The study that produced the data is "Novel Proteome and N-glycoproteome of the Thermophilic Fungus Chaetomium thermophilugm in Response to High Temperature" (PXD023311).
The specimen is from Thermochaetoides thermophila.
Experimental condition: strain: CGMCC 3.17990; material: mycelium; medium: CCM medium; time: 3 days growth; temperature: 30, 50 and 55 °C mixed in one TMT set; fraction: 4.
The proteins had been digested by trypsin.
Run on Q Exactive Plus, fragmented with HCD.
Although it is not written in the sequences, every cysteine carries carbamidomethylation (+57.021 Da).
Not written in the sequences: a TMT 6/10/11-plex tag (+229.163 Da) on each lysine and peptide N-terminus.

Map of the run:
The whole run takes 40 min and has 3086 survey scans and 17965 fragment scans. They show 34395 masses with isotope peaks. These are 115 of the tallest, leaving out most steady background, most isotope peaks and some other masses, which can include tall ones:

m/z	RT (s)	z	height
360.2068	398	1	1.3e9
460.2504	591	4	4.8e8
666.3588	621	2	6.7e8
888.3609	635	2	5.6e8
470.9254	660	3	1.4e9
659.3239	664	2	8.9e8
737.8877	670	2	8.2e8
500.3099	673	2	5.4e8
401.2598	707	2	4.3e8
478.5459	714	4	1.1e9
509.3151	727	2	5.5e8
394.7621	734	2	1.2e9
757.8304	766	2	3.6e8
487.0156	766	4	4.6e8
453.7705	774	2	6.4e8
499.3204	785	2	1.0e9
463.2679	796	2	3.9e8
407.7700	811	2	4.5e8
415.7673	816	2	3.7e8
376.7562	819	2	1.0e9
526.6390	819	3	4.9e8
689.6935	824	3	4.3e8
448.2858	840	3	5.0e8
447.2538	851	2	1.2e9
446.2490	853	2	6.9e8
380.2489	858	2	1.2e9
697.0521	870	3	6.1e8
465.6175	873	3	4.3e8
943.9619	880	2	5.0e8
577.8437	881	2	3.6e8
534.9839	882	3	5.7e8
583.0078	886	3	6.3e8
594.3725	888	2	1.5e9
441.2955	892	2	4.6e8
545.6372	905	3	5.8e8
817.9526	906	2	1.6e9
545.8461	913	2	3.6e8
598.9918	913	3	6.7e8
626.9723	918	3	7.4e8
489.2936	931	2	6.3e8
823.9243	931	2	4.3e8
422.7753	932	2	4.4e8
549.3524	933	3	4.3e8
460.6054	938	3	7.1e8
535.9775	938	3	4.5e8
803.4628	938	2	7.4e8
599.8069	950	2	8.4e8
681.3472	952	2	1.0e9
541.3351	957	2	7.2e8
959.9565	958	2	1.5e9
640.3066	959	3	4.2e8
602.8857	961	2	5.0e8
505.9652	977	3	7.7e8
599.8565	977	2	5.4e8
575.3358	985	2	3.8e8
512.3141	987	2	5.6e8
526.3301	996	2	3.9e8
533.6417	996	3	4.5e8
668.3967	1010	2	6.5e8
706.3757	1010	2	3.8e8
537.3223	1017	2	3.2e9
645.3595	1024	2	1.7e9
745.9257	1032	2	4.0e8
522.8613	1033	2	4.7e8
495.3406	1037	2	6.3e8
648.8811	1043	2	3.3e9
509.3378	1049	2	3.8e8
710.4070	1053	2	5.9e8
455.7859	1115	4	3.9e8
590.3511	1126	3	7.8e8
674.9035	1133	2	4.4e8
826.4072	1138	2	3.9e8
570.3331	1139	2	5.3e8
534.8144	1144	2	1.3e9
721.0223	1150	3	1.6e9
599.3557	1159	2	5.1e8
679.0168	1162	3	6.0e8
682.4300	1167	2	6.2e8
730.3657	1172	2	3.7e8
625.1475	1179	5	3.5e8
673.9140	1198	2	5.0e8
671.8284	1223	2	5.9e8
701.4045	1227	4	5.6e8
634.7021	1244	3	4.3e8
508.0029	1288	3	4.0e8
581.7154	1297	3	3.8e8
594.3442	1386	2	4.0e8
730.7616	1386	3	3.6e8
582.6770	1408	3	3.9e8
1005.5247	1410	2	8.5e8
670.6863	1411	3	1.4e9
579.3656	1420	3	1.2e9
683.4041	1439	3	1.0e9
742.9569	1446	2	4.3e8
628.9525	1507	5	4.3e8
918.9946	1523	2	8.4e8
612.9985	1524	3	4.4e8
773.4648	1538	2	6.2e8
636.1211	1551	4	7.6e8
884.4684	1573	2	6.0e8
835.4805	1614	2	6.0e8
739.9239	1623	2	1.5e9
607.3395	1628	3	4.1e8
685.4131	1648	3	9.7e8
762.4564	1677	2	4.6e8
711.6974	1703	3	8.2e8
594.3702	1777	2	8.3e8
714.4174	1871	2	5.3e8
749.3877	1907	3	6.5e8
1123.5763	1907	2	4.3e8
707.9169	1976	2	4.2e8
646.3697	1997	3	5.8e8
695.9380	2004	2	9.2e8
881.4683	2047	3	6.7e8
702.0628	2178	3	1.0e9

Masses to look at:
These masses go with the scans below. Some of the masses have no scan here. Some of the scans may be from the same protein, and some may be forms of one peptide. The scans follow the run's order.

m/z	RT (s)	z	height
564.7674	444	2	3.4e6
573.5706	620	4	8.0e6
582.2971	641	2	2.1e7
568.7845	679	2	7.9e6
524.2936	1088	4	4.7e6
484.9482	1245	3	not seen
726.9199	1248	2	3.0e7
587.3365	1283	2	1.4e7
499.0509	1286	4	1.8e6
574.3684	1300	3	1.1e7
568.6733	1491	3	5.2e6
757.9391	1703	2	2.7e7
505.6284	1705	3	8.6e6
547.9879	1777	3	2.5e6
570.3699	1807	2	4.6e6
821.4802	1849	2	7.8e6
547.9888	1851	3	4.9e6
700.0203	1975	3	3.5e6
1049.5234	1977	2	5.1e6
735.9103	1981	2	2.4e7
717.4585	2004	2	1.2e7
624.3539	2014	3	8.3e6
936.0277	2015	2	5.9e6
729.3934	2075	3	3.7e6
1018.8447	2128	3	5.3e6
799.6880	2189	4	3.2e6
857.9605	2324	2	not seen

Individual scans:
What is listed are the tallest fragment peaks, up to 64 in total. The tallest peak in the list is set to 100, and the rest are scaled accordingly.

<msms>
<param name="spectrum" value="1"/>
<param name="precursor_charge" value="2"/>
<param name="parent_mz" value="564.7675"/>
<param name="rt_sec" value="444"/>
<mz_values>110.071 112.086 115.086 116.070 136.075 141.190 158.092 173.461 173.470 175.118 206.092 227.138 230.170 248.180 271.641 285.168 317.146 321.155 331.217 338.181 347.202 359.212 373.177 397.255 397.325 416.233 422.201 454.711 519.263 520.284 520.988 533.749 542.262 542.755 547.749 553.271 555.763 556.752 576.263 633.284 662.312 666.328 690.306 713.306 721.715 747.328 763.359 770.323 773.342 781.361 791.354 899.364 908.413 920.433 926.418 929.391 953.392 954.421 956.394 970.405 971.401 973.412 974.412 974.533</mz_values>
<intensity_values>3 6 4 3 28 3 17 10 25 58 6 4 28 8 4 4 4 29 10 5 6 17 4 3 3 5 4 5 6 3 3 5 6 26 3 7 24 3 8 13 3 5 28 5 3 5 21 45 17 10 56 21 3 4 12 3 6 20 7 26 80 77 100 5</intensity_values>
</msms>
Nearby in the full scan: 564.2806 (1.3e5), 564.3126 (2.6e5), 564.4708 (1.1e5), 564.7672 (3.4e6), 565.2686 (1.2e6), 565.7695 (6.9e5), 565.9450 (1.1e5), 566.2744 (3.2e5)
Possible peptides:
* EGCGGTYR (confident)
From: Eukaryotic translation initiation factor 2 subunit gamma (CTHT_0054370, G0SBQ1, Chaetomium thermophilum)
Identified fragments: y1 = 175.118; y2 = 338.181; y5 = 553.271; y6 = 713.306; y7 = 770.323; b1 = 359.212; b2 = 416.233; b3 = 576.263; b4 = 633.284; b5 = 690.306; b6 = 791.354; b7 = 954.421; y1-NH3 = 158.092; y2-NH3 = 321.155; y3-NH3 = 422.201; b6-H2O = 773.342; a1 = 331.217; a5 = 662.312; a6 = 763.359; a7 = 926.418; precursor-H2O 2+ = 555.763; imm. R-NH3 = 112.086; imm. Y = 136.075; cleaved tag = 230.170

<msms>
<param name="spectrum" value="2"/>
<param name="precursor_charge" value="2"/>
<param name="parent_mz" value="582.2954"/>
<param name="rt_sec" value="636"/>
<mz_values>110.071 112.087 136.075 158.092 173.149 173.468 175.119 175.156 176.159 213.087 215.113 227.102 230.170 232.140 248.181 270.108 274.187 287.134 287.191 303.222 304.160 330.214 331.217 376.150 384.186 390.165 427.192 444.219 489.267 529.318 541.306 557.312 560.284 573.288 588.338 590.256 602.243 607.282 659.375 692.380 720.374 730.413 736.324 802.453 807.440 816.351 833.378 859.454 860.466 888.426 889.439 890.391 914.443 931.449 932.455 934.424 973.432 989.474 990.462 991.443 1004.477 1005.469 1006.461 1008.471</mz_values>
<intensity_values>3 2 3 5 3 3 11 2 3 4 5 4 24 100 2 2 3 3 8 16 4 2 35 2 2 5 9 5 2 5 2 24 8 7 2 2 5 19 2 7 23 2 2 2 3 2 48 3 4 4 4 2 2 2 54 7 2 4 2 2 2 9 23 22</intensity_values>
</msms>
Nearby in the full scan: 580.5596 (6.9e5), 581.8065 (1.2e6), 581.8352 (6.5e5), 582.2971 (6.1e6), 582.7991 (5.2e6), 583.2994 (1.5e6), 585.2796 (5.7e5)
Possible peptides:
* TPEYPDGR (confident)
From: Acetyl-CoA carboxylase-like protein (CTHT_0021690, G0S3L5, Chaetomium thermophilum)
Identified fragments: y1 = 175.119; y2 = 232.140; y4 = 444.219; y5 = 607.282; y6 = 736.324; y7 = 833.378; b1 = 331.217; b3 = 557.312; b4 = 720.374; b6 = 932.455; b7 = 989.474; y1-NH3 = 158.092; y2-NH3 = 215.113; y4-NH3 = 427.192; y5-NH3 = 590.256; y7-NH3 = 816.351; b6-H2O = 914.443; a1 = 303.222; a3 = 529.318; a4 = 692.380; precursor-H2O 2+ = 573.288; int PD = 213.087; int PE = 227.102; int PDG = 270.108; int YPD = 376.150; int PEY = 390.165; int PEYPD = 602.243; imm. R-NH3 = 112.087; imm. Y = 136.075; cleaved tag = 230.170
Probably mixed in: QMVAAEER, charge 2, m/z 581.81; its peaks: y2 = 304.160; b2 = 489.267; b3 = 588.338; b4 = 659.375; b5 = 730.413; b6 = 859.454

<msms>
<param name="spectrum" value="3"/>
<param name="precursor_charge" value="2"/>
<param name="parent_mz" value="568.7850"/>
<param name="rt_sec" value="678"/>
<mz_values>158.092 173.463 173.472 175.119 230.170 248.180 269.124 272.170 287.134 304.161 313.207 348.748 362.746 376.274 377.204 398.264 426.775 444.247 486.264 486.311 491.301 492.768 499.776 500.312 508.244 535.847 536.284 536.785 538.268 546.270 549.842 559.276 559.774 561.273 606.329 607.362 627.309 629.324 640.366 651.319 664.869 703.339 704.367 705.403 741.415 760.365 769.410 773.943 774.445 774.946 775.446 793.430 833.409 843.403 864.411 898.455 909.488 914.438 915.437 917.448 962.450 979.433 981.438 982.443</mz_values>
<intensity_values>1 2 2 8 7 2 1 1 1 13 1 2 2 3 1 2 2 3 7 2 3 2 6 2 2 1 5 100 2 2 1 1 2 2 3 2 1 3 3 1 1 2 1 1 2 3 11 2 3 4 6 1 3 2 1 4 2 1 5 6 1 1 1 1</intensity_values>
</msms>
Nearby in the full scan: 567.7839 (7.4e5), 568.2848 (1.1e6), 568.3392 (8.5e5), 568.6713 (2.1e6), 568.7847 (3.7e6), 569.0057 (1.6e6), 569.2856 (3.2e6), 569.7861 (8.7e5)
Possible peptides:
* M[Oxidation]MPVEER (likely)
From: Acetyl-CoA carboxylase-like protein (CTHT_0021690, G0S3L5, Chaetomium thermophilum), if the peptide is right
Identified fragments: y1 = 175.119; y2 = 304.161; y5 = 629.324; y6 = 760.365; b1 = 377.204; b2 = 508.244; b4 = 704.367; b5 = 833.409; b6 = 962.450; y1-NH3 = 158.092; y2-NH3 = 287.134; b2-CH4SO = 444.247; b4-CH4SO = 640.366; b5-CH4SO = 769.410; b6-CH4SO = 898.455; precursor-CH4SO 2+ = 536.785; precursor-H2O 2+ = 559.774; cleaved tag = 230.170

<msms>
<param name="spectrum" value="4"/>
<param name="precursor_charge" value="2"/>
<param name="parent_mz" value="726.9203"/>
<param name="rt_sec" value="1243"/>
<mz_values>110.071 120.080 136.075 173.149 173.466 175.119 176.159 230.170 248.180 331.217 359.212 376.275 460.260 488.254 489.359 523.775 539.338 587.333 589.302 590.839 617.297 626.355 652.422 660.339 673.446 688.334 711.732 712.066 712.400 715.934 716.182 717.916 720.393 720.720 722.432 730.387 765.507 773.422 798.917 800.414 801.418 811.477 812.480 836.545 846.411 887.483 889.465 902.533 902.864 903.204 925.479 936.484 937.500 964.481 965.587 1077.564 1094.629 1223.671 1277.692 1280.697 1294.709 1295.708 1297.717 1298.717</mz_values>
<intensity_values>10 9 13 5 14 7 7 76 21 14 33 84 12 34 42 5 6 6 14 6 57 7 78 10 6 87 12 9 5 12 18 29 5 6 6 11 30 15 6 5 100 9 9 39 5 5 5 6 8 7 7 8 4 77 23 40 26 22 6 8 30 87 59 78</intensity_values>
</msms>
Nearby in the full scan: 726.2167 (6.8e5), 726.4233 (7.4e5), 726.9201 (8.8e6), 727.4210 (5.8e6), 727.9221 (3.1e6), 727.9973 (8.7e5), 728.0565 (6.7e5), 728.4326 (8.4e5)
Possible peptides:
* EEEAIYIK (confident)
From: Arp2/3 complex 34 kDa subunit (CTHT_0003440, G0RZM0, Chaetomium thermophilum)
Identified fragments: y1 = 376.275; y2 = 489.359; y3 = 652.422; y4 = 765.507; y5 = 836.545; y6 = 965.587; y7 = 1094.629; b1 = 359.212; b2 = 488.254; b3 = 617.297; b4 = 688.334; b5 = 801.418; b6 = 964.481; b7 = 1077.564; a1 = 331.217; a2 = 460.260; a3 = 589.302; a4 = 660.339; a5 = 773.422; a6 = 936.484; precursor-H2O 2+ = 717.916; imm. Y = 136.075; cleaved tag = 230.170

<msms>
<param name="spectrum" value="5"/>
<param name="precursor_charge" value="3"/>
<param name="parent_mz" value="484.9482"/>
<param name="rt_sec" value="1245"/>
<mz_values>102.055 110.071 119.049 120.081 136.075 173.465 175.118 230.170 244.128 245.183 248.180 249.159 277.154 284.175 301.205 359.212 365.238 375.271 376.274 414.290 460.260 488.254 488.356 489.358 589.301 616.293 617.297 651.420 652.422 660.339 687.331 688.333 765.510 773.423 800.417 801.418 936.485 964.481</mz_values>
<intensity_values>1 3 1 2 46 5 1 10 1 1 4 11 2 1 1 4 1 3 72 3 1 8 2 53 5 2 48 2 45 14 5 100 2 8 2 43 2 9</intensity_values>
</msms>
The same neutral mass as scan 4, at another charge and at about the same time. Shared peaks include scan 4's b3, b4, b5, b6, y1, y2, y3 and y4.
Possible peptides:
* EEEAIYIK (confident)
From: Arp2/3 complex 34 kDa subunit (CTHT_0003440, G0RZM0, Chaetomium thermophilum)
Identified fragments: y1 = 376.274; y2 = 489.358; y2 2+ = 245.183; y3 = 652.422; y4 = 765.510; b1 = 359.212; b2 = 488.254; b3 = 617.297; b4 = 688.333; b5 = 801.418; b6 = 964.481; a2 = 460.260; a3 = 589.301; a4 = 660.339; a5 = 773.423; a6 = 936.485; int IY-CO = 249.159; int IY = 277.154; imm. E = 102.055; imm. Y = 136.075; cleaved tag = 230.170

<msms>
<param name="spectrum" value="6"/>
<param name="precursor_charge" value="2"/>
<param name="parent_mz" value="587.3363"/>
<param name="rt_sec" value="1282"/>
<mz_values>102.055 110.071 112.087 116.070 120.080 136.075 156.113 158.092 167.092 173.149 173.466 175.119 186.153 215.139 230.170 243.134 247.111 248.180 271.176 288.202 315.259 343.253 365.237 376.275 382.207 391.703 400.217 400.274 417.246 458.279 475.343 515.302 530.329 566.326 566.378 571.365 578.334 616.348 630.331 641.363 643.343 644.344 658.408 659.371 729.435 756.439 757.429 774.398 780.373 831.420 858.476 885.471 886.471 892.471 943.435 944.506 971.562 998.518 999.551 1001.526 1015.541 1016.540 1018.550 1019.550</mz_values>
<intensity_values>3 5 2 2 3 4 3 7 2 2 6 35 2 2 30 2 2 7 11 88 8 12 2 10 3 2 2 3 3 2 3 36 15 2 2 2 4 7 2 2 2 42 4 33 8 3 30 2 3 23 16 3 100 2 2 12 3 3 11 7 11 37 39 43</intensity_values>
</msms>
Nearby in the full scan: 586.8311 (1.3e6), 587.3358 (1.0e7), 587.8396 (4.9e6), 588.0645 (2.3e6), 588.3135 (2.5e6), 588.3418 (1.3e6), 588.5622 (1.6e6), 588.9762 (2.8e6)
Possible peptides:
* LGDEIEIR (confident)
From: Eukaryotic translation initiation factor 2 subunit gamma (CTHT_0054370, G0SBQ1, Chaetomium thermophilum)
Identified fragments: y1 = 175.119; y2 = 288.202; y3 = 417.246; y4 = 530.329; y5 = 659.371; y6 = 774.398; y7 = 831.420; b1 = 343.253; b2 = 400.274; b3 = 515.302; b4 = 644.344; b5 = 757.429; b6 = 886.471; b7 = 999.551; y1-NH3 = 158.092; y2-NH3 = 271.176; y3-NH3 = 400.217; y5-H2O = 641.363; a1 = 315.259; a4 = 616.348; a5 = 729.435; a6 = 858.476; a7 = 971.562; precursor-H2O 2+ = 578.334; int EI-CO = 215.139; int EI = 243.134; imm. E = 102.055; imm. R-NH3 = 112.087; cleaved tag = 230.170

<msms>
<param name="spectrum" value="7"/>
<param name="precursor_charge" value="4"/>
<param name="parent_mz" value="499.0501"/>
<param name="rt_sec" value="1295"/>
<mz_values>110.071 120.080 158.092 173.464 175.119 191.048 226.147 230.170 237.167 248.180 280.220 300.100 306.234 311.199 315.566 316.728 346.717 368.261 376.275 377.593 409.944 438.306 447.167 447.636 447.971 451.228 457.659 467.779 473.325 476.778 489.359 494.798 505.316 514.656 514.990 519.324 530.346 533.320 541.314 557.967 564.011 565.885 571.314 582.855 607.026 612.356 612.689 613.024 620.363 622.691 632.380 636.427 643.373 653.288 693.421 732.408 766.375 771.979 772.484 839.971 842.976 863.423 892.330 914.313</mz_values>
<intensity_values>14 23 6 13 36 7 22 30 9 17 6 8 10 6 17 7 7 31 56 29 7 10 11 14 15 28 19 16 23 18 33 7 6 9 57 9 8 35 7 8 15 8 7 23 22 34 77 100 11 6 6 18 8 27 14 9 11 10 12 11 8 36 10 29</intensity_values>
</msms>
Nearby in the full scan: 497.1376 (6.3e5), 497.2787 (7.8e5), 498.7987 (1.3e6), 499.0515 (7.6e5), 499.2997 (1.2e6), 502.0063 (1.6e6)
Possible peptides:
* KKWPLSDFER (probable)
From: Acetolactate synthase (CTHT_0031330, G0S4K5, Chaetomium thermophilum)
Identified fragments: y1 = 175.119; y3 = 451.228; y5 = 653.288; y6 = 766.375; y7 = 863.423; b2 3+ = 315.566; b3 2+ = 565.885; b3 3+ = 377.593; b4 3+ = 409.944; b5 3+ = 447.636; b7 2+ = 771.979; b7 3+ = 514.990; b8 3+ = 564.011; b9 3+ = 607.026; y1-NH3 = 158.092; precursor-NH3 4+ = 494.798; imm. F = 120.080; cleaved tag = 230.170; b5 3+ isotope = 447.971; b7 2+ isotope = 772.484

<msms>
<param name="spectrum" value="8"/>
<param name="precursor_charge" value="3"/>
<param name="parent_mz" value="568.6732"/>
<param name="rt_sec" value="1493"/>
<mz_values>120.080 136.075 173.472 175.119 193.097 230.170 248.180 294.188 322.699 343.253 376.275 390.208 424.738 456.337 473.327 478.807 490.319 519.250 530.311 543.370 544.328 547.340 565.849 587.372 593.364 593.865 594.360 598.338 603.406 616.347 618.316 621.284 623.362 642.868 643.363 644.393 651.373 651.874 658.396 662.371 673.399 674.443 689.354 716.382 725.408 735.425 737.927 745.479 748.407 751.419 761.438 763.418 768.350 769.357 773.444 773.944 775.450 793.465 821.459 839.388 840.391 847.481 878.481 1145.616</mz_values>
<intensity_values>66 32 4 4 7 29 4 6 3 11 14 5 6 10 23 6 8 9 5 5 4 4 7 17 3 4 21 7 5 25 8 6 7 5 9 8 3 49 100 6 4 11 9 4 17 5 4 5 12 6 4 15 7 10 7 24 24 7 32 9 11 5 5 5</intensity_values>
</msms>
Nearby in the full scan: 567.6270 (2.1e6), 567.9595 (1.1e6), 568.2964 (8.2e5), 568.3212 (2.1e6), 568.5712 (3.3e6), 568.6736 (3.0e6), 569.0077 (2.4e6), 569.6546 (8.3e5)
Possible peptides:
* EFIEVLRDPK (possible)
From: Acetyl-CoA carboxylase-like protein (CTHT_0021690, G0S3L5, Chaetomium thermophilum), if the peptide is right
Identified fragments: y1 = 376.275; y2 = 473.327; y6 2+ = 478.807; y9 2+ = 673.399; b4 = 748.407; b5 = 847.481; b8 2+ = 616.347; imm. F = 120.080; cleaved tag = 230.170

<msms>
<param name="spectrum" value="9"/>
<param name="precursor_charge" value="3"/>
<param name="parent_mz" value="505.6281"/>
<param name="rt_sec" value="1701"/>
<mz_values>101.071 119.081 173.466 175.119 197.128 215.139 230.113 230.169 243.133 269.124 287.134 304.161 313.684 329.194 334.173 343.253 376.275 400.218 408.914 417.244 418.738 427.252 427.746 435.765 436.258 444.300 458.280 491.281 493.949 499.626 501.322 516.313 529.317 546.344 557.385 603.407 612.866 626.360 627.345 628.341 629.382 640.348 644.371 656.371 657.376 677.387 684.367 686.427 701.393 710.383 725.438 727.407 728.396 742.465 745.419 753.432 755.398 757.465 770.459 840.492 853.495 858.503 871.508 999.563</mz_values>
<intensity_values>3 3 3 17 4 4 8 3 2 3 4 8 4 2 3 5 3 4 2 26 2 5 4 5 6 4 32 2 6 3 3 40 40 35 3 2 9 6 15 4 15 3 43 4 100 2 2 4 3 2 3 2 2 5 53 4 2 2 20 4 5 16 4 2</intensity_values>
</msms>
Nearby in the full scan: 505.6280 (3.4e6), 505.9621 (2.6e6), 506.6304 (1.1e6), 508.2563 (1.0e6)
Possible peptides:
* LDAQLTQVLER (confident)
From: Acetyl-CoA carboxylase-like protein (CTHT_0021690, G0S3L5, Chaetomium thermophilum)
Identified fragments: y1 = 175.119; y2 = 304.161; y3 = 417.244; y4 = 516.313; y5 = 644.371; y6 = 745.419; y7 = 858.503; b1 = 343.253; b2 = 458.280; b3 = 529.317; b4 = 657.376; b5 = 770.459; b6 = 871.508; b7 = 999.563; y2-NH3 = 287.134; y3-NH3 = 400.218; y5-H2O = 626.360; y5-NH3 = 627.345; y5-H2O 2+ = 313.684; y6-H2O = 727.407; y6-NH3 = 728.396; y7-H2O = 840.492; b4-NH3 = 640.348; b5-NH3 = 753.432; b6-H2O = 853.495; a3 = 501.322; a4 = 629.382; a5 = 742.465; precursor-H2O 3+ = 499.626; int LT-H2O = 197.128; int LT = 215.139; int TQ = 230.113; int LE = 243.133; imm. Q = 101.071; cleaved tag = 230.169

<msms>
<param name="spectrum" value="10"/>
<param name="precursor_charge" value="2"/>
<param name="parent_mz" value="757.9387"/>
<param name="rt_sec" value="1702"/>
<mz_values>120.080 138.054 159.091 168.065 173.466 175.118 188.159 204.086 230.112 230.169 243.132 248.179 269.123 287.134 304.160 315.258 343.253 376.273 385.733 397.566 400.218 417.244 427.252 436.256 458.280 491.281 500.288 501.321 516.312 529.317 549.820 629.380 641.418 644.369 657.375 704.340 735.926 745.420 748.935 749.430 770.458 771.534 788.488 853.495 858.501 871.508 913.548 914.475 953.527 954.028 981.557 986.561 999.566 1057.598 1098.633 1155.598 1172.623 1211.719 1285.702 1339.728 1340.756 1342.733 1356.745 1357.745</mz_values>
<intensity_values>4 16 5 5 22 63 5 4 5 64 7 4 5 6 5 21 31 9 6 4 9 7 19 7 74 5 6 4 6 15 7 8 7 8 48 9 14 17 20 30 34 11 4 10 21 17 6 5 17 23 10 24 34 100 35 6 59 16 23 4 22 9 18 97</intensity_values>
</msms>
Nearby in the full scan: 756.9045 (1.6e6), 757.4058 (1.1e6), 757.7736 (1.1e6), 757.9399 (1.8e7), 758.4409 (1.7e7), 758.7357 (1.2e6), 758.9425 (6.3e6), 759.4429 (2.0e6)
The same neutral mass as scan 9, at another charge and at about the same time. Recurring here: scan 9's b7, y1, y2, y3, y4, y5, y6 and y7.
Possible peptides:
* LDAQLTQVLER (confident)
From: Acetyl-CoA carboxylase-like protein (CTHT_0021690, G0S3L5, Chaetomium thermophilum)
Identified fragments: y1 = 175.118; y2 = 304.160; y3 = 417.244; y4 = 516.312; y5 = 644.369; y6 = 745.420; y7 = 858.501; y8 = 986.561; y9 = 1057.598; y10 = 1172.623; b1 = 343.253; b2 = 458.280; b3 = 529.317; b4 = 657.375; b5 = 770.458; b6 = 871.508; b7 = 999.566; b8 = 1098.633; b9 = 1211.719; b10 = 1340.756; y2-NH3 = 287.134; y3-NH3 = 400.218; y10-NH3 = 1155.598; b6-H2O = 853.495; b7-H2O = 981.557; a1 = 315.258; a3 = 501.321; a4 = 629.380; precursor-H2O 2+ = 748.935; precursor-NH3 2+ = 749.430; int TQ = 230.112; int LE = 243.132; cleaved tag = 230.169

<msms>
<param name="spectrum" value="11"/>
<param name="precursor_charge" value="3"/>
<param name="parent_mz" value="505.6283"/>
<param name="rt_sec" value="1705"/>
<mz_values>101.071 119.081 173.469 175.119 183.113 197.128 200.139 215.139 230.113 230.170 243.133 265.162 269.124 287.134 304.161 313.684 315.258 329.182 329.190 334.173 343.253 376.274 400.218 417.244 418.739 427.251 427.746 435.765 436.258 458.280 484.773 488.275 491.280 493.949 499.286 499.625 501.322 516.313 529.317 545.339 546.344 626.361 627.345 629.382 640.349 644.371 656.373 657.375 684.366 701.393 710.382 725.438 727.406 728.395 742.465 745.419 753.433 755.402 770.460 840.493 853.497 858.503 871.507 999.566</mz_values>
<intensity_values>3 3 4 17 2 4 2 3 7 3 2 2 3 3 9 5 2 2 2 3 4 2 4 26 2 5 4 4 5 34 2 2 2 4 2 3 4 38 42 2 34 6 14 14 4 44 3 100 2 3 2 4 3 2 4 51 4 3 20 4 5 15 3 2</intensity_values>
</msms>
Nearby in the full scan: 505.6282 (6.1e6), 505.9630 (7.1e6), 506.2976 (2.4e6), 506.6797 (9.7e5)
Same neutral mass as scan 10, in a different charge state and at about the same time. Recurring here: scan 10's b7, y1, y2, y3, y4, y5, y6 and y7.
Possible peptides:
* LDAQLTQVLER (confident)
From: Acetyl-CoA carboxylase-like protein (CTHT_0021690, G0S3L5, Chaetomium thermophilum)
Identified fragments: y1 = 175.119; y2 = 304.161; y3 = 417.244; y4 = 516.313; y5 = 644.371; y6 = 745.419; y7 = 858.503; b1 = 343.253; b2 = 458.280; b3 = 529.317; b4 = 657.375; b5 = 770.460; b6 = 871.507; b7 = 999.566; y2-NH3 = 287.134; y3-NH3 = 400.218; y4-NH3 = 499.286; y5-H2O = 626.361; y5-NH3 = 627.345; y5-H2O 2+ = 313.684; y6-H2O = 727.406; y6-NH3 = 728.395; y7-H2O = 840.493; b4-NH3 = 640.349; b5-NH3 = 753.433; b6-H2O = 853.497; a1 = 315.258; a3 = 501.322; a4 = 629.382; a5 = 742.465; precursor-H2O 3+ = 499.625; int LT-H2O = 197.128; int LT = 215.139; int TQ = 230.113; int LE = 243.133; int TQV = 329.182; imm. Q = 101.071; cleaved tag = 230.170

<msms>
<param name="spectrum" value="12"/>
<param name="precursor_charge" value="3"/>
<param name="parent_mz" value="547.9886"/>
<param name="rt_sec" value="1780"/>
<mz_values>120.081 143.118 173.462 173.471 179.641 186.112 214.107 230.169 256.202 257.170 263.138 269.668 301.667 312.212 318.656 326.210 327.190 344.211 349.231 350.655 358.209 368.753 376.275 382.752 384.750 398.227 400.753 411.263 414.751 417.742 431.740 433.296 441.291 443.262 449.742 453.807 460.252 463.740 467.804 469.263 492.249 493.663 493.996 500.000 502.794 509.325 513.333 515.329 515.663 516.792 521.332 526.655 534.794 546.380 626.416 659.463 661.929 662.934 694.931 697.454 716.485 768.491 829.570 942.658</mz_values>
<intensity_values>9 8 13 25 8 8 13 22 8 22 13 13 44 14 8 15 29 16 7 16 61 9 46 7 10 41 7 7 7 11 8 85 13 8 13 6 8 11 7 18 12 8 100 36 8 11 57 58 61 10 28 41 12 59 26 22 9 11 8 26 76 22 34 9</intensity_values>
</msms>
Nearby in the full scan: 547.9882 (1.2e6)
Possible peptides:
* ETLSGLDALHK (possible)
From: NADP-dependent oxidoreductase domain-containing protein (CTHT_0032520, G0S576, Chaetomium thermophilum), if the peptide is right
Identified fragments: y1 = 376.275; y2 = 513.333; y2 2+ = 257.170; y3 = 626.416; y4 = 697.454; y4 2+ = 349.231; y5-NH3 2+ = 398.227; cleaved tag = 230.169

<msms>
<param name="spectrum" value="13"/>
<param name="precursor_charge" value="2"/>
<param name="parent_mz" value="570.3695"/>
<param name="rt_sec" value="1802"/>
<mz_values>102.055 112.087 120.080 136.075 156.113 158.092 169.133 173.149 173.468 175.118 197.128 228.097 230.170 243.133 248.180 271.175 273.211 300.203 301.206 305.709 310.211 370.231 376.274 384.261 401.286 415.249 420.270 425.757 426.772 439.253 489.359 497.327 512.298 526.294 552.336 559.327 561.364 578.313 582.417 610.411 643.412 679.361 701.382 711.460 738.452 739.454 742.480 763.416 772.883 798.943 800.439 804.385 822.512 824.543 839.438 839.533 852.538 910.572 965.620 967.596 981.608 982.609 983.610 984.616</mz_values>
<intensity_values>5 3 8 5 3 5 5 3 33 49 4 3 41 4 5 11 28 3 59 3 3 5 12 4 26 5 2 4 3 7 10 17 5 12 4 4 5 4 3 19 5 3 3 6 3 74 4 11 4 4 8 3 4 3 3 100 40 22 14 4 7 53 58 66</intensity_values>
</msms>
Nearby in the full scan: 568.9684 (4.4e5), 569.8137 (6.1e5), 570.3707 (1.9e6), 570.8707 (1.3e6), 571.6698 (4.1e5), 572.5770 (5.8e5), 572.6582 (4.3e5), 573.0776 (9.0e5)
Possible peptides:
* APVLELLR (confident)
From: Nucleoporin NUP188 (NUP188, G0SFH5, Chaetomium thermophilum)
Identified fragments: y1 = 175.118; y3 = 401.286; y5 = 643.412; y6 = 742.480; y7 = 839.533; y7 2+ = 420.270; b1 = 301.206; b3 = 497.327; b4 = 610.411; b5 = 739.454; b6 = 852.538; b7 = 965.620; y1-NH3 = 158.092; y2-NH3 = 271.175; y3-NH3 = 384.261; y7-NH3 = 822.512; a1 = 273.211; a4 = 582.417; a5 = 711.460; a6 = 824.543; precursor-H2O 2+ = 561.364; int PV-CO = 169.133; int PV = 197.128; int LE = 243.133; int PVL = 310.211; int PVLE = 439.253; int PVLEL = 552.336; imm. E = 102.055; imm. R-NH3 = 112.087; cleaved tag = 230.170

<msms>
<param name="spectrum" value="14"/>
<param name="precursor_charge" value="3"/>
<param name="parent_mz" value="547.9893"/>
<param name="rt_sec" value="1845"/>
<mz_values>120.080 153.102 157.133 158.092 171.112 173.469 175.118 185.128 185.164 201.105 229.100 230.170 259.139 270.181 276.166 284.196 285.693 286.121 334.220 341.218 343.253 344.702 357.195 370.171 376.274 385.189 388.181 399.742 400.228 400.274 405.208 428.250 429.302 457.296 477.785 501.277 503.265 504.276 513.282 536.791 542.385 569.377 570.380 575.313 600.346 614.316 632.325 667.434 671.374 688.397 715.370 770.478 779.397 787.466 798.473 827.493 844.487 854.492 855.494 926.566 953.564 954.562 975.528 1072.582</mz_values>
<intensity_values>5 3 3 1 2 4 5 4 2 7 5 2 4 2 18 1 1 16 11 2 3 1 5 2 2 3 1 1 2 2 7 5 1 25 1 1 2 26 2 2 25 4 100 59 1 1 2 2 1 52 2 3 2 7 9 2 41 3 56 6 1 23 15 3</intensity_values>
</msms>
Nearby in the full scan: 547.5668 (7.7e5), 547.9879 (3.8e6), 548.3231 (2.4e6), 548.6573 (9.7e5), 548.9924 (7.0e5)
Possible peptides:
* LGGIPMGVIAVETR (confident)
From: Acetyl-CoA carboxylase-like protein (CTHT_0021690, G0S3L5, Chaetomium thermophilum)
Identified fragments: y1 = 175.118; y2 = 276.166; y3 = 405.208; y4 = 504.276; y5 = 575.313; y6 = 688.397; y6 2+ = 344.702; y7 = 787.466; y8 = 844.487; y9 = 975.528; y10 = 1072.582; y10 2+ = 536.791; b1 = 343.253; b2 = 400.274; b3 = 457.296; b4 = 570.380; b5 = 667.434; b6 = 798.473; b7 = 855.494; b8 = 954.562; y1-NH3 = 158.092; y2-NH3 = 259.139; y3-NH3 = 388.181; y6-NH3 = 671.374; a3 = 429.302; a4 = 542.385; a6 = 770.478; a7 = 827.493; a8 = 926.566; int IA-CO = 157.133; int GI = 171.112; int IA = 185.128; int PM-CO = 201.105; int PM = 229.100; int GVI = 270.181; int VIA = 284.196; int PMG = 286.121; int GVIA = 341.218; int PMGV = 385.189; cleaved tag = 230.170

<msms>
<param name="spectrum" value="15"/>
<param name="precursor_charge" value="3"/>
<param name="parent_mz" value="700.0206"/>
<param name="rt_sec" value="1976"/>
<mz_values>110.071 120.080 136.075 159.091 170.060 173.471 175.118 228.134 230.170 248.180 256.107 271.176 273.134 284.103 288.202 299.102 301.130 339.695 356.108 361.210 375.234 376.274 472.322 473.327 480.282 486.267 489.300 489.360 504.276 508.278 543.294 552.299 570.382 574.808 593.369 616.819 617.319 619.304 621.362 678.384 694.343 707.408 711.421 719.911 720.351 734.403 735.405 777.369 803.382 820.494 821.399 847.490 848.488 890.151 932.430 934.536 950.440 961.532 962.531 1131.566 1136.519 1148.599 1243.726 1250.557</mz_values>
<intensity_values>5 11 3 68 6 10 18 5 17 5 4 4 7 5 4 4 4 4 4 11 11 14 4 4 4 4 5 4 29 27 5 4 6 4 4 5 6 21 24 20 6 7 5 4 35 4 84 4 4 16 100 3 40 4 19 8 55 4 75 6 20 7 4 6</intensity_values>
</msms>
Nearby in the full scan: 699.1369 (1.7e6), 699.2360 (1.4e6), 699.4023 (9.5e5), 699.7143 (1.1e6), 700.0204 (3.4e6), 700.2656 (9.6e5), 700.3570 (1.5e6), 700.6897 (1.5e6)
Possible peptides:
* MFIGGLNWETTDESLR (confident)
From: RRM domain-containing protein (CTHT_0062490, G0SE55, Chaetomium thermophilum)
Identified fragments: y1 = 175.118; y2 = 288.202; y3 = 375.234; y4 = 504.276; y5 = 619.304; y6 = 720.351; y7 = 821.399; y8 = 950.440; y9 = 1136.519; y10 = 1250.557; b1 = 361.210; b2 = 508.278; b3 = 621.362; b4 = 678.384; b5 = 735.405; b6 = 848.488; b7 = 962.531; y2-NH3 = 271.176; y4-H2O = 486.267; y7-H2O = 803.382; y8-H2O = 932.430; a2 = 480.282; a3 = 593.369; a5 = 707.408; a6 = 820.494; a7 = 934.536; precursor-NH3 3+ = 694.343; int LN = 228.134; int NW-CO = 273.134; int NW = 301.130; imm. F = 120.080; imm. W = 159.091; cleaved tag = 230.170

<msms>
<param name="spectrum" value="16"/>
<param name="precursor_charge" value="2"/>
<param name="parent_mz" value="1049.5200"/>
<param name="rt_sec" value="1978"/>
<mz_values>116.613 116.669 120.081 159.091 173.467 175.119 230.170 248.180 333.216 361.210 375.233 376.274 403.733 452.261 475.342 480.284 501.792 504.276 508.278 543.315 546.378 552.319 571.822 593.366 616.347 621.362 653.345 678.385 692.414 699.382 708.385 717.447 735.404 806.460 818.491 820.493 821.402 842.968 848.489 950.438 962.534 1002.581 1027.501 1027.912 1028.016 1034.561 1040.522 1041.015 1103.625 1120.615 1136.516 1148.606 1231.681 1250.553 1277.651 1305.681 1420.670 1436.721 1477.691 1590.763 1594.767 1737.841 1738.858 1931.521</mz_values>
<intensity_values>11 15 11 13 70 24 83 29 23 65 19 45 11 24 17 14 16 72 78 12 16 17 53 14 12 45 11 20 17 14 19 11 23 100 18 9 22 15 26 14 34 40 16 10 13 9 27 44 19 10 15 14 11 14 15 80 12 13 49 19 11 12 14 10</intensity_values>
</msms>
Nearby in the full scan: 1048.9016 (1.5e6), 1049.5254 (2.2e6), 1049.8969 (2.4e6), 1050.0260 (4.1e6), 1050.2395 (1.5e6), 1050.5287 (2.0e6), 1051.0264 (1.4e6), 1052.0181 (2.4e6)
Same neutral mass as scan 15, in a different charge state and at about the same time. Shared peaks include that scan's b7, y1, y3, y4, y7, y8, y9 and y10.
Possible peptides:
* MFIGGLNWETTDESLR (probable)
From: RRM domain-containing protein (CTHT_0062490, G0SE55, Chaetomium thermophilum)
Identified fragments: y1 = 175.119; y3 = 375.233; y4 = 504.276; y7 = 821.402; y8 = 950.438; y9 = 1136.516; y10 = 1250.553; y12 = 1420.670; y13 = 1477.691; y14 = 1590.763; y15 = 1737.841; b1 = 361.210; b2 = 508.278; b3 = 621.362; b4 = 678.385; b5 = 735.404; b6 = 848.489; b7 = 962.534; b8 = 1148.606; b9 = 1277.651; b12 = 1594.767; a1 = 333.216; a2 = 480.284; a3 = 593.366; a6 = 820.493; a8 = 1120.615; precursor-H2O 2+ = 1040.522; precursor-NH3 2+ = 1041.015; imm. F = 120.081; imm. W = 159.091; cleaved tag = 230.170; y15 isotope = 1738.858

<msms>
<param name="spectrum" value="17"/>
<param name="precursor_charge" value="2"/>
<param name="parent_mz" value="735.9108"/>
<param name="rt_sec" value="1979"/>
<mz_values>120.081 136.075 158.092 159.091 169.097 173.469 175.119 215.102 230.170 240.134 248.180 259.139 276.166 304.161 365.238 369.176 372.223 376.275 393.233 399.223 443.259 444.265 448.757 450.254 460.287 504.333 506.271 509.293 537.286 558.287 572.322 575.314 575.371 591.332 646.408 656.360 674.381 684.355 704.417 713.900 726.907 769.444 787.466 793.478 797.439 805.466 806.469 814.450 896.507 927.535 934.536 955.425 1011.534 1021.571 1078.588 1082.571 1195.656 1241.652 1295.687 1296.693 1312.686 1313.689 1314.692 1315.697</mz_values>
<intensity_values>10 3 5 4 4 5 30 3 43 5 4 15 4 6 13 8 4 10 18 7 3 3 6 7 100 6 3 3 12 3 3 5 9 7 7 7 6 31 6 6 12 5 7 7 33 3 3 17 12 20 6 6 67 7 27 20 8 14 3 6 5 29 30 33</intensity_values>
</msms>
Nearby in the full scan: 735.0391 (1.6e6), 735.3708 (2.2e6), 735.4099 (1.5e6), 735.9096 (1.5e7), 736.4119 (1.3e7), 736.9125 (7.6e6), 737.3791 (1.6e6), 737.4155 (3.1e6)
Possible peptides:
* YGSFIVDALTR (confident)
From: Acetyl-CoA carboxylase-like protein (CTHT_0021690, G0S3L5, Chaetomium thermophilum)
Identified fragments: y1 = 175.119; y2 = 276.166; y4 = 460.287; y5 = 575.314; y6 = 674.381; y7 = 787.466; y8 = 934.536; y9 = 1021.571; y10 = 1078.588; b1 = 393.233; b2 = 450.254; b3 = 537.286; b4 = 684.355; b5 = 797.439; b6 = 896.507; b7 = 1011.534; b8 = 1082.571; b9 = 1195.656; b10 = 1296.693; y1-NH3 = 158.092; y2-NH3 = 259.139; y3-NH3 = 372.223; y4-NH3 = 443.259; y5-NH3 = 558.287; a1 = 365.238; a3 = 509.293; a4 = 656.360; a5 = 769.444; precursor-H2O 2+ = 726.907; int VD = 215.102; int IVDA = 399.223; imm. F = 120.081; imm. Y = 136.075; cleaved tag = 230.170

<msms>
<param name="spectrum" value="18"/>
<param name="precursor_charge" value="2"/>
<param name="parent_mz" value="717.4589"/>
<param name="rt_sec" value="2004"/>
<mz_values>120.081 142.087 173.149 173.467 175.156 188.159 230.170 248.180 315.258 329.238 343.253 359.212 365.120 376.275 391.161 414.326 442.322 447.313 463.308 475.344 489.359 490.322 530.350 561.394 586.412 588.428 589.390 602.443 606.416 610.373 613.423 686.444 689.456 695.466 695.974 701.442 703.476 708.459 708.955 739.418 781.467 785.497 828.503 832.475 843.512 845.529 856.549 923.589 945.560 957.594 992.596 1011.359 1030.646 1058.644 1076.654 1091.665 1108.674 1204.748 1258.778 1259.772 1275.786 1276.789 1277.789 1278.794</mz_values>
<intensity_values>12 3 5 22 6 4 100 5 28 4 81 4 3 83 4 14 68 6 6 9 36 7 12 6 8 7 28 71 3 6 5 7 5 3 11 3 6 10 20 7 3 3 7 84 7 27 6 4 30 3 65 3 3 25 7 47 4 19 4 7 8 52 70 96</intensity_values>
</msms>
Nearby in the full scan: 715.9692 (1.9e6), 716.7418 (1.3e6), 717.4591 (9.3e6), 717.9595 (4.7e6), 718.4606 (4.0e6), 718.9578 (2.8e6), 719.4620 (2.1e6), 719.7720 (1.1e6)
Possible peptides:
* LVFQDLLK (confident)
From: Nucleoporin NUP188 (NUP188, G0SFH5, Chaetomium thermophilum)
Identified fragments: y1 = 376.275; y2 = 489.359; y3 = 602.443; y5 = 845.529; y6 = 992.596; y7 = 1091.665; b1 = 343.253; b2 = 442.322; b3 = 589.390; b5 = 832.475; b6 = 945.560; b7 = 1058.644; y5-NH3 = 828.503; a1 = 315.258; a2 = 414.326; a3 = 561.394; a7 = 1030.646; precursor-H2O 2+ = 708.459; int FQD = 391.161; imm. F = 120.081; cleaved tag = 230.170

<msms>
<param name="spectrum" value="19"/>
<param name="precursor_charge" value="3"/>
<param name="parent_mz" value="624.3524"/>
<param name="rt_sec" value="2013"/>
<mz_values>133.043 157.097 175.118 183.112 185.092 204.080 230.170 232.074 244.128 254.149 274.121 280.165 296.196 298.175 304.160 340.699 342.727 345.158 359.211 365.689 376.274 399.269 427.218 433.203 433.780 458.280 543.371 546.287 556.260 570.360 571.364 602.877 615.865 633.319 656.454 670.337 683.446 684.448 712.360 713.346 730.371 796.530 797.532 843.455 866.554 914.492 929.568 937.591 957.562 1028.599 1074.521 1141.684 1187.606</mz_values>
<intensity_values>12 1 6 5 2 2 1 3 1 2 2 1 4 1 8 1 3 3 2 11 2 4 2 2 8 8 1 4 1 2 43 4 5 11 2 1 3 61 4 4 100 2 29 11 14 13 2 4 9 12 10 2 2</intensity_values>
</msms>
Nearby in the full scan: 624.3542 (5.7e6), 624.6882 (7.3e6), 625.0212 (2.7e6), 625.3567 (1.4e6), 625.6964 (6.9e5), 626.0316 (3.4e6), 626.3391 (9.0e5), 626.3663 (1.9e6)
Possible peptides:
* EVLILCALPSLEER (confident)
From: Acetyl-CoA carboxylase-like protein (CTHT_0021690, G0S3L5, Chaetomium thermophilum)
Identified fragments: y1 = 175.118; y2 = 304.160; y3 = 433.203; y4 = 546.287; y5 = 633.319; y6 = 730.371; y6 2+ = 365.689; y7 = 843.455; y8 = 914.492; y9 = 1074.521; y10 = 1187.606; b1 = 359.211; b2 = 458.280; b3 = 571.364; b4 = 684.448; b5 = 797.532; b6 = 957.562; b7 = 1028.599; b8 = 1141.684; y6-H2O = 712.360; y6-NH3 = 713.346; a3 = 543.371; a4 = 656.454; a6 = 929.568; int PS-CO = 157.097; int PS = 185.092; int CA-CO = 204.080; int CA = 232.074; int LC = 274.121; int LPS-H2O = 280.165; int LPS = 298.175; int LCA = 345.158; int PSLE = 427.218; int PSLEE = 556.260; imm. C(cam) = 133.043; cleaved tag = 230.170

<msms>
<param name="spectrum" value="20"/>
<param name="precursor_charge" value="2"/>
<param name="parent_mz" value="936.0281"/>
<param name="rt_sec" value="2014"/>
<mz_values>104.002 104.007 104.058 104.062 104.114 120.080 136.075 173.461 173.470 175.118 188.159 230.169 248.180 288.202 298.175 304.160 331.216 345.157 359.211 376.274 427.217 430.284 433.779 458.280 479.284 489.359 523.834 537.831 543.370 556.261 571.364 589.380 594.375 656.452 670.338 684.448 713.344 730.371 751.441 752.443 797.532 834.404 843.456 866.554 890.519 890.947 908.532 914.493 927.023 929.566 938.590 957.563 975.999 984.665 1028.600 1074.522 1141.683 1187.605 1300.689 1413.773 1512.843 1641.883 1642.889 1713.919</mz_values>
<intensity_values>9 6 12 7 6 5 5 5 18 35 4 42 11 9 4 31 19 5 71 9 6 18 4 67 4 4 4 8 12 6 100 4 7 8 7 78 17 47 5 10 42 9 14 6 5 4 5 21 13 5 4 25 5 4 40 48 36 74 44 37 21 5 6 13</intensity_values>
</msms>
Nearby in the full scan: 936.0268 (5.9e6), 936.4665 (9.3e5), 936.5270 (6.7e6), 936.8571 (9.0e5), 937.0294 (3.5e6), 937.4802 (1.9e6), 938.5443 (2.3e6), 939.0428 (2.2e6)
Same neutral mass as scan 19, in a different charge state and at about the same time. Shared peaks include that scan's b8, y1, y2, y6, y7, y8, y9 and y10.
Possible peptides:
* EVLILCALPSLEER (confident)
From: Acetyl-CoA carboxylase-like protein (CTHT_0021690, G0S3L5, Chaetomium thermophilum)
Identified fragments: y1 = 175.118; y2 = 304.160; y6 = 730.371; y7 = 843.456; y8 = 914.493; y9 = 1074.522; y10 = 1187.605; y11 = 1300.689; y12 = 1413.773; y13 = 1512.843; b1 = 359.211; b2 = 458.280; b3 = 571.364; b4 = 684.448; b5 = 797.532; b6 = 957.563; b7 = 1028.600; b8 = 1141.683; y6-NH3 = 713.344; a1 = 331.216; a2 = 430.284; a3 = 543.370; a4 = 656.452; a6 = 929.566; precursor-H2O 2+ = 927.023; int LPS = 298.175; int LCA = 345.157; int PSLE = 427.217; int PSLEE = 556.261; cleaved tag = 230.169

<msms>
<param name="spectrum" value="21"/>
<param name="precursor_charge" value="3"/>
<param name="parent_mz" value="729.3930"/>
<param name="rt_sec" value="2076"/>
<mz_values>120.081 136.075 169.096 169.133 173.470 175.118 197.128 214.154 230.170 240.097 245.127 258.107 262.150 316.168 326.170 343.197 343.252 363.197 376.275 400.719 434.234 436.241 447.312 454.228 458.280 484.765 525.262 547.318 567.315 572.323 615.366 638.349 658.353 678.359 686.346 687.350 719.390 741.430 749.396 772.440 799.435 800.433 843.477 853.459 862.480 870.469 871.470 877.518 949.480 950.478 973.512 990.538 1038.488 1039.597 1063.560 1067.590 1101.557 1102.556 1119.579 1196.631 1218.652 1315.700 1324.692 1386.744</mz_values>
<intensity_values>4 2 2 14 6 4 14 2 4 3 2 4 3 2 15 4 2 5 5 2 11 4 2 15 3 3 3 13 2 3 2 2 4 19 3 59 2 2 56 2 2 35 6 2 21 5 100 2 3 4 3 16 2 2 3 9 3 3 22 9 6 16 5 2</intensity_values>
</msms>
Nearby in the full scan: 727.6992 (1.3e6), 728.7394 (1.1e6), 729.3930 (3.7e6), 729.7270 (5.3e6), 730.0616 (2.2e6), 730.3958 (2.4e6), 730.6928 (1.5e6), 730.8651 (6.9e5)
Possible peptides:
* LDNDIAPVEQIAMLATSR (confident)
From: Nucleoporin NUP188 (NUP188, G0SFH5, Chaetomium thermophilum)
Identified fragments: y1 = 175.118; y2 = 262.150; y3 = 363.197; y4 = 434.234; y5 = 547.318; y6 = 678.359; y7 = 749.396; y8 = 862.480; y9 = 990.538; y10 = 1119.579; y11 = 1218.652; y12 = 1315.700; y12 2+ = 658.353; y13 = 1386.744; b1 = 343.252; b2 = 458.280; b3 = 572.323; b4 = 687.350; b5 = 800.433; b6 = 871.470; b8 = 1067.590; b9 = 1196.631; b10 = 1324.692; y2-NH3 = 245.127; y9-NH3 = 973.512; y10-NH3 = 1102.556; b6-H2O = 853.459; a5 = 772.440; a6 = 843.477; a8 = 1039.597; int AP = 169.096; int PV-CO = 169.133; int PV = 197.128; int EQ-H2O = 240.097; int EQ = 258.107; int IAM = 316.168; int PVE = 326.170; int PVEQ = 454.228; int PVEQI = 567.315; int PVEQIA = 638.349; cleaved tag = 230.170

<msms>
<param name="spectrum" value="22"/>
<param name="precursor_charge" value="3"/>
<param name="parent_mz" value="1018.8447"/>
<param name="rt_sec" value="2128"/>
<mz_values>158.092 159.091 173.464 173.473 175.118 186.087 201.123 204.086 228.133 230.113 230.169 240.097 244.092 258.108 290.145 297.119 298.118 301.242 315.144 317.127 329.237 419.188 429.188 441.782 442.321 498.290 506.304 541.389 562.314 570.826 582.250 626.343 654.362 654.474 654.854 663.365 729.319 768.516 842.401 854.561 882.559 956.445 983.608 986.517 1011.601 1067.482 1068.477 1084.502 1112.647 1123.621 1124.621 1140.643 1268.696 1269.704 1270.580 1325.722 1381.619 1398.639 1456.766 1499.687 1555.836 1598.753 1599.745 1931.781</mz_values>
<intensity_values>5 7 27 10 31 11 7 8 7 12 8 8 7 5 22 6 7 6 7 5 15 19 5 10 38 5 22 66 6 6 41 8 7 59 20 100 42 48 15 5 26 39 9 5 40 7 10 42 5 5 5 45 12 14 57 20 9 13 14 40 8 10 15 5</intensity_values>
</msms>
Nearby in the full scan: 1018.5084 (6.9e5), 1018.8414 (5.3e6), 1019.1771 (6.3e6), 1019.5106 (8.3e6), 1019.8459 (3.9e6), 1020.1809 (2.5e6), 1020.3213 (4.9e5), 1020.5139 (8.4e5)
Possible peptides:
* VIVLNNEEQGMVTQWQNLFYEDR (confident)
From: Acetolactate synthase (CTHT_0031330, G0S4K5, Chaetomium thermophilum)
Identified fragments: y1 = 175.118; y2 = 290.145; y3 = 419.188; y4 = 582.250; y5 = 729.319; y6 = 842.401; y7 = 956.445; y8 = 1084.502; y9 = 1270.580; y10 = 1398.639; y11 = 1499.687; y12 = 1598.753; b1 = 329.237; b2 = 442.321; b3 = 541.389; b4 = 654.474; b5 = 768.516; b6 = 882.559; b7 = 1011.601; b8 = 1140.643; b9 = 1268.696; b10 = 1325.722; b11 = 1456.766; b12 = 1555.836; y1-NH3 = 158.092; y8-NH3 = 1067.482; y10-NH3 = 1381.619; b8-NH3 = 1123.621; a1 = 301.242; a6 = 854.561; a7 = 983.608; a8 = 1112.647; int QG = 186.087; int VT = 201.123; int LN = 228.133; int TQ = 230.113; int EQ-H2O = 240.097; int NE = 244.092; int EQ = 258.108; int QW = 315.144; int QGM = 317.127; int WQN = 429.188; imm. W = 159.091; cleaved tag = 230.169; b8-NH3 isotope = 1124.621; b9 isotope = 1269.704; y12 isotope = 1599.745

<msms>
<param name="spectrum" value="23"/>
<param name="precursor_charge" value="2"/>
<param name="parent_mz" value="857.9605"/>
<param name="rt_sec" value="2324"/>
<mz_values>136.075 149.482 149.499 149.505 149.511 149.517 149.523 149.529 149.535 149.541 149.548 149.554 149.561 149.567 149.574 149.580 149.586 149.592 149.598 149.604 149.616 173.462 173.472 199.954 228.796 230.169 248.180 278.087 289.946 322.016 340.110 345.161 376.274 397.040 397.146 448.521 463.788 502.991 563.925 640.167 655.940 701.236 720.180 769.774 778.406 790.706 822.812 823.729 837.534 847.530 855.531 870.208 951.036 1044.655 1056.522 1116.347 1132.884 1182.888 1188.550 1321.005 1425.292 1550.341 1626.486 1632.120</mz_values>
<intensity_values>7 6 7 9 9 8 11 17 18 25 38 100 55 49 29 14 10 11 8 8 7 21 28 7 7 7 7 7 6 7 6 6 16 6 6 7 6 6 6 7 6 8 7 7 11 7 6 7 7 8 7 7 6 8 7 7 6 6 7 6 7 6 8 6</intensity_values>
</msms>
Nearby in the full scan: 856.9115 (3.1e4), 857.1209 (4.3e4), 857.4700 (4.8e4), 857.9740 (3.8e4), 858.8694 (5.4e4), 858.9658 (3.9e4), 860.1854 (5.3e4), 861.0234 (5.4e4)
Possible peptides: not identified

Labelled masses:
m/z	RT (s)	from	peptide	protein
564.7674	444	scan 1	EGCGGTYR	Eukaryotic translation initiation factor 2 subunit gamma (G0SBQ1)
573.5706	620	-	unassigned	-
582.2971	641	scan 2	TPEYPDGR	Acetyl-CoA carboxylase-like protein (G0S3L5)
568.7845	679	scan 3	M[Oxidation]MPVEER (uncertain)	Acetyl-CoA carboxylase-like protein (G0S3L5), if the peptide is right
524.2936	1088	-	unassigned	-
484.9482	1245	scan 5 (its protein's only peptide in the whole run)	EEEAIYIK	Arp2/3 complex 34 kDa subunit (G0RZM0) (rests on one peptide)
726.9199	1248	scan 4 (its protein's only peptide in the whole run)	EEEAIYIK	Arp2/3 complex 34 kDa subunit (G0RZM0) (rests on one peptide)
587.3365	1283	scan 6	LGDEIEIR	Eukaryotic translation initiation factor 2 subunit gamma (G0SBQ1)
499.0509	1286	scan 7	KKWPLSDFER	Acetolactate synthase (G0S4K5)
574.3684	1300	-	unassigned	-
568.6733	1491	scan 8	EFIEVLRDPK (uncertain)	Acetyl-CoA carboxylase-like protein (G0S3L5), if the peptide is right
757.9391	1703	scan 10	LDAQLTQVLER	Acetyl-CoA carboxylase-like protein (G0S3L5)
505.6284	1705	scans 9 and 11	LDAQLTQVLER	Acetyl-CoA carboxylase-like protein (G0S3L5)
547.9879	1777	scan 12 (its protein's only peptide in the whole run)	ETLSGLDALHK (uncertain)	NADP-dependent oxidoreductase domain-containing protein (G0S576), if the peptide is right (rests on one peptide)
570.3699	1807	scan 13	APVLELLR	NUP188
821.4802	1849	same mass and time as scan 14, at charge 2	LGGIPMGVIAVETR	Acetyl-CoA carboxylase-like protein (G0S3L5)
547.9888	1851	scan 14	LGGIPMGVIAVETR	Acetyl-CoA carboxylase-like protein (G0S3L5)
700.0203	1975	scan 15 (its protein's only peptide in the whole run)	MFIGGLNWETTDESLR	RRM domain-containing protein (G0SE55) (rests on one peptide)
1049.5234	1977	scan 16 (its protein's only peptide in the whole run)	MFIGGLNWETTDESLR	RRM domain-containing protein (G0SE55) (rests on one peptide)
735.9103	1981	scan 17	YGSFIVDALTR	Acetyl-CoA carboxylase-like protein (G0S3L5)
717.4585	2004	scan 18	LVFQDLLK	NUP188
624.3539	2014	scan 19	EVLILCALPSLEER	Acetyl-CoA carboxylase-like protein (G0S3L5)
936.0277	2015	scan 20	EVLILCALPSLEER	Acetyl-CoA carboxylase-like protein (G0S3L5)
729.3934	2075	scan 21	LDNDIAPVEQIAMLATSR	NUP188
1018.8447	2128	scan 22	VIVLNNEEQGMVTQWQNLFYEDR	Acetolactate synthase (G0S4K5)
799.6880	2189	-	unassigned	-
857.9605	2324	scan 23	unassigned	-

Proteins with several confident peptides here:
- Scans 1 and 6: 2 peptides of Eukaryotic translation initiation factor 2 subunit gamma (CTHT_0054370, G0SBQ1, Chaetomium thermophilum). These scans cover residues 163-170 and 335-342 of its 513 residues.
- Scans 2, 9, 10, 11, 14, 17, 19 and 20: 5 peptides of Acetyl-CoA carboxylase-like protein (CTHT_0021690, G0S3L5, Chaetomium thermophilum). These scans cover residues 856-866, 1027-1040, 1618-1625, 1925-1938 and 2011-2021 of its 2297 residues. Scans 3 and 8 may belong here too.
- Scans 7 and 22: 2 peptides of Acetolactate synthase (CTHT_0031330, G0S4K5, Chaetomium thermophilum). These scans cover residues 463-472 and 580-602 of its 696 residues.
- Scans 13, 18 and 21: 3 peptides of Nucleoporin NUP188 (NUP188, G0SFH5, Chaetomium thermophilum). These scans cover residues 473-490, 522-529 and 1066-1073 of its 1858 residues.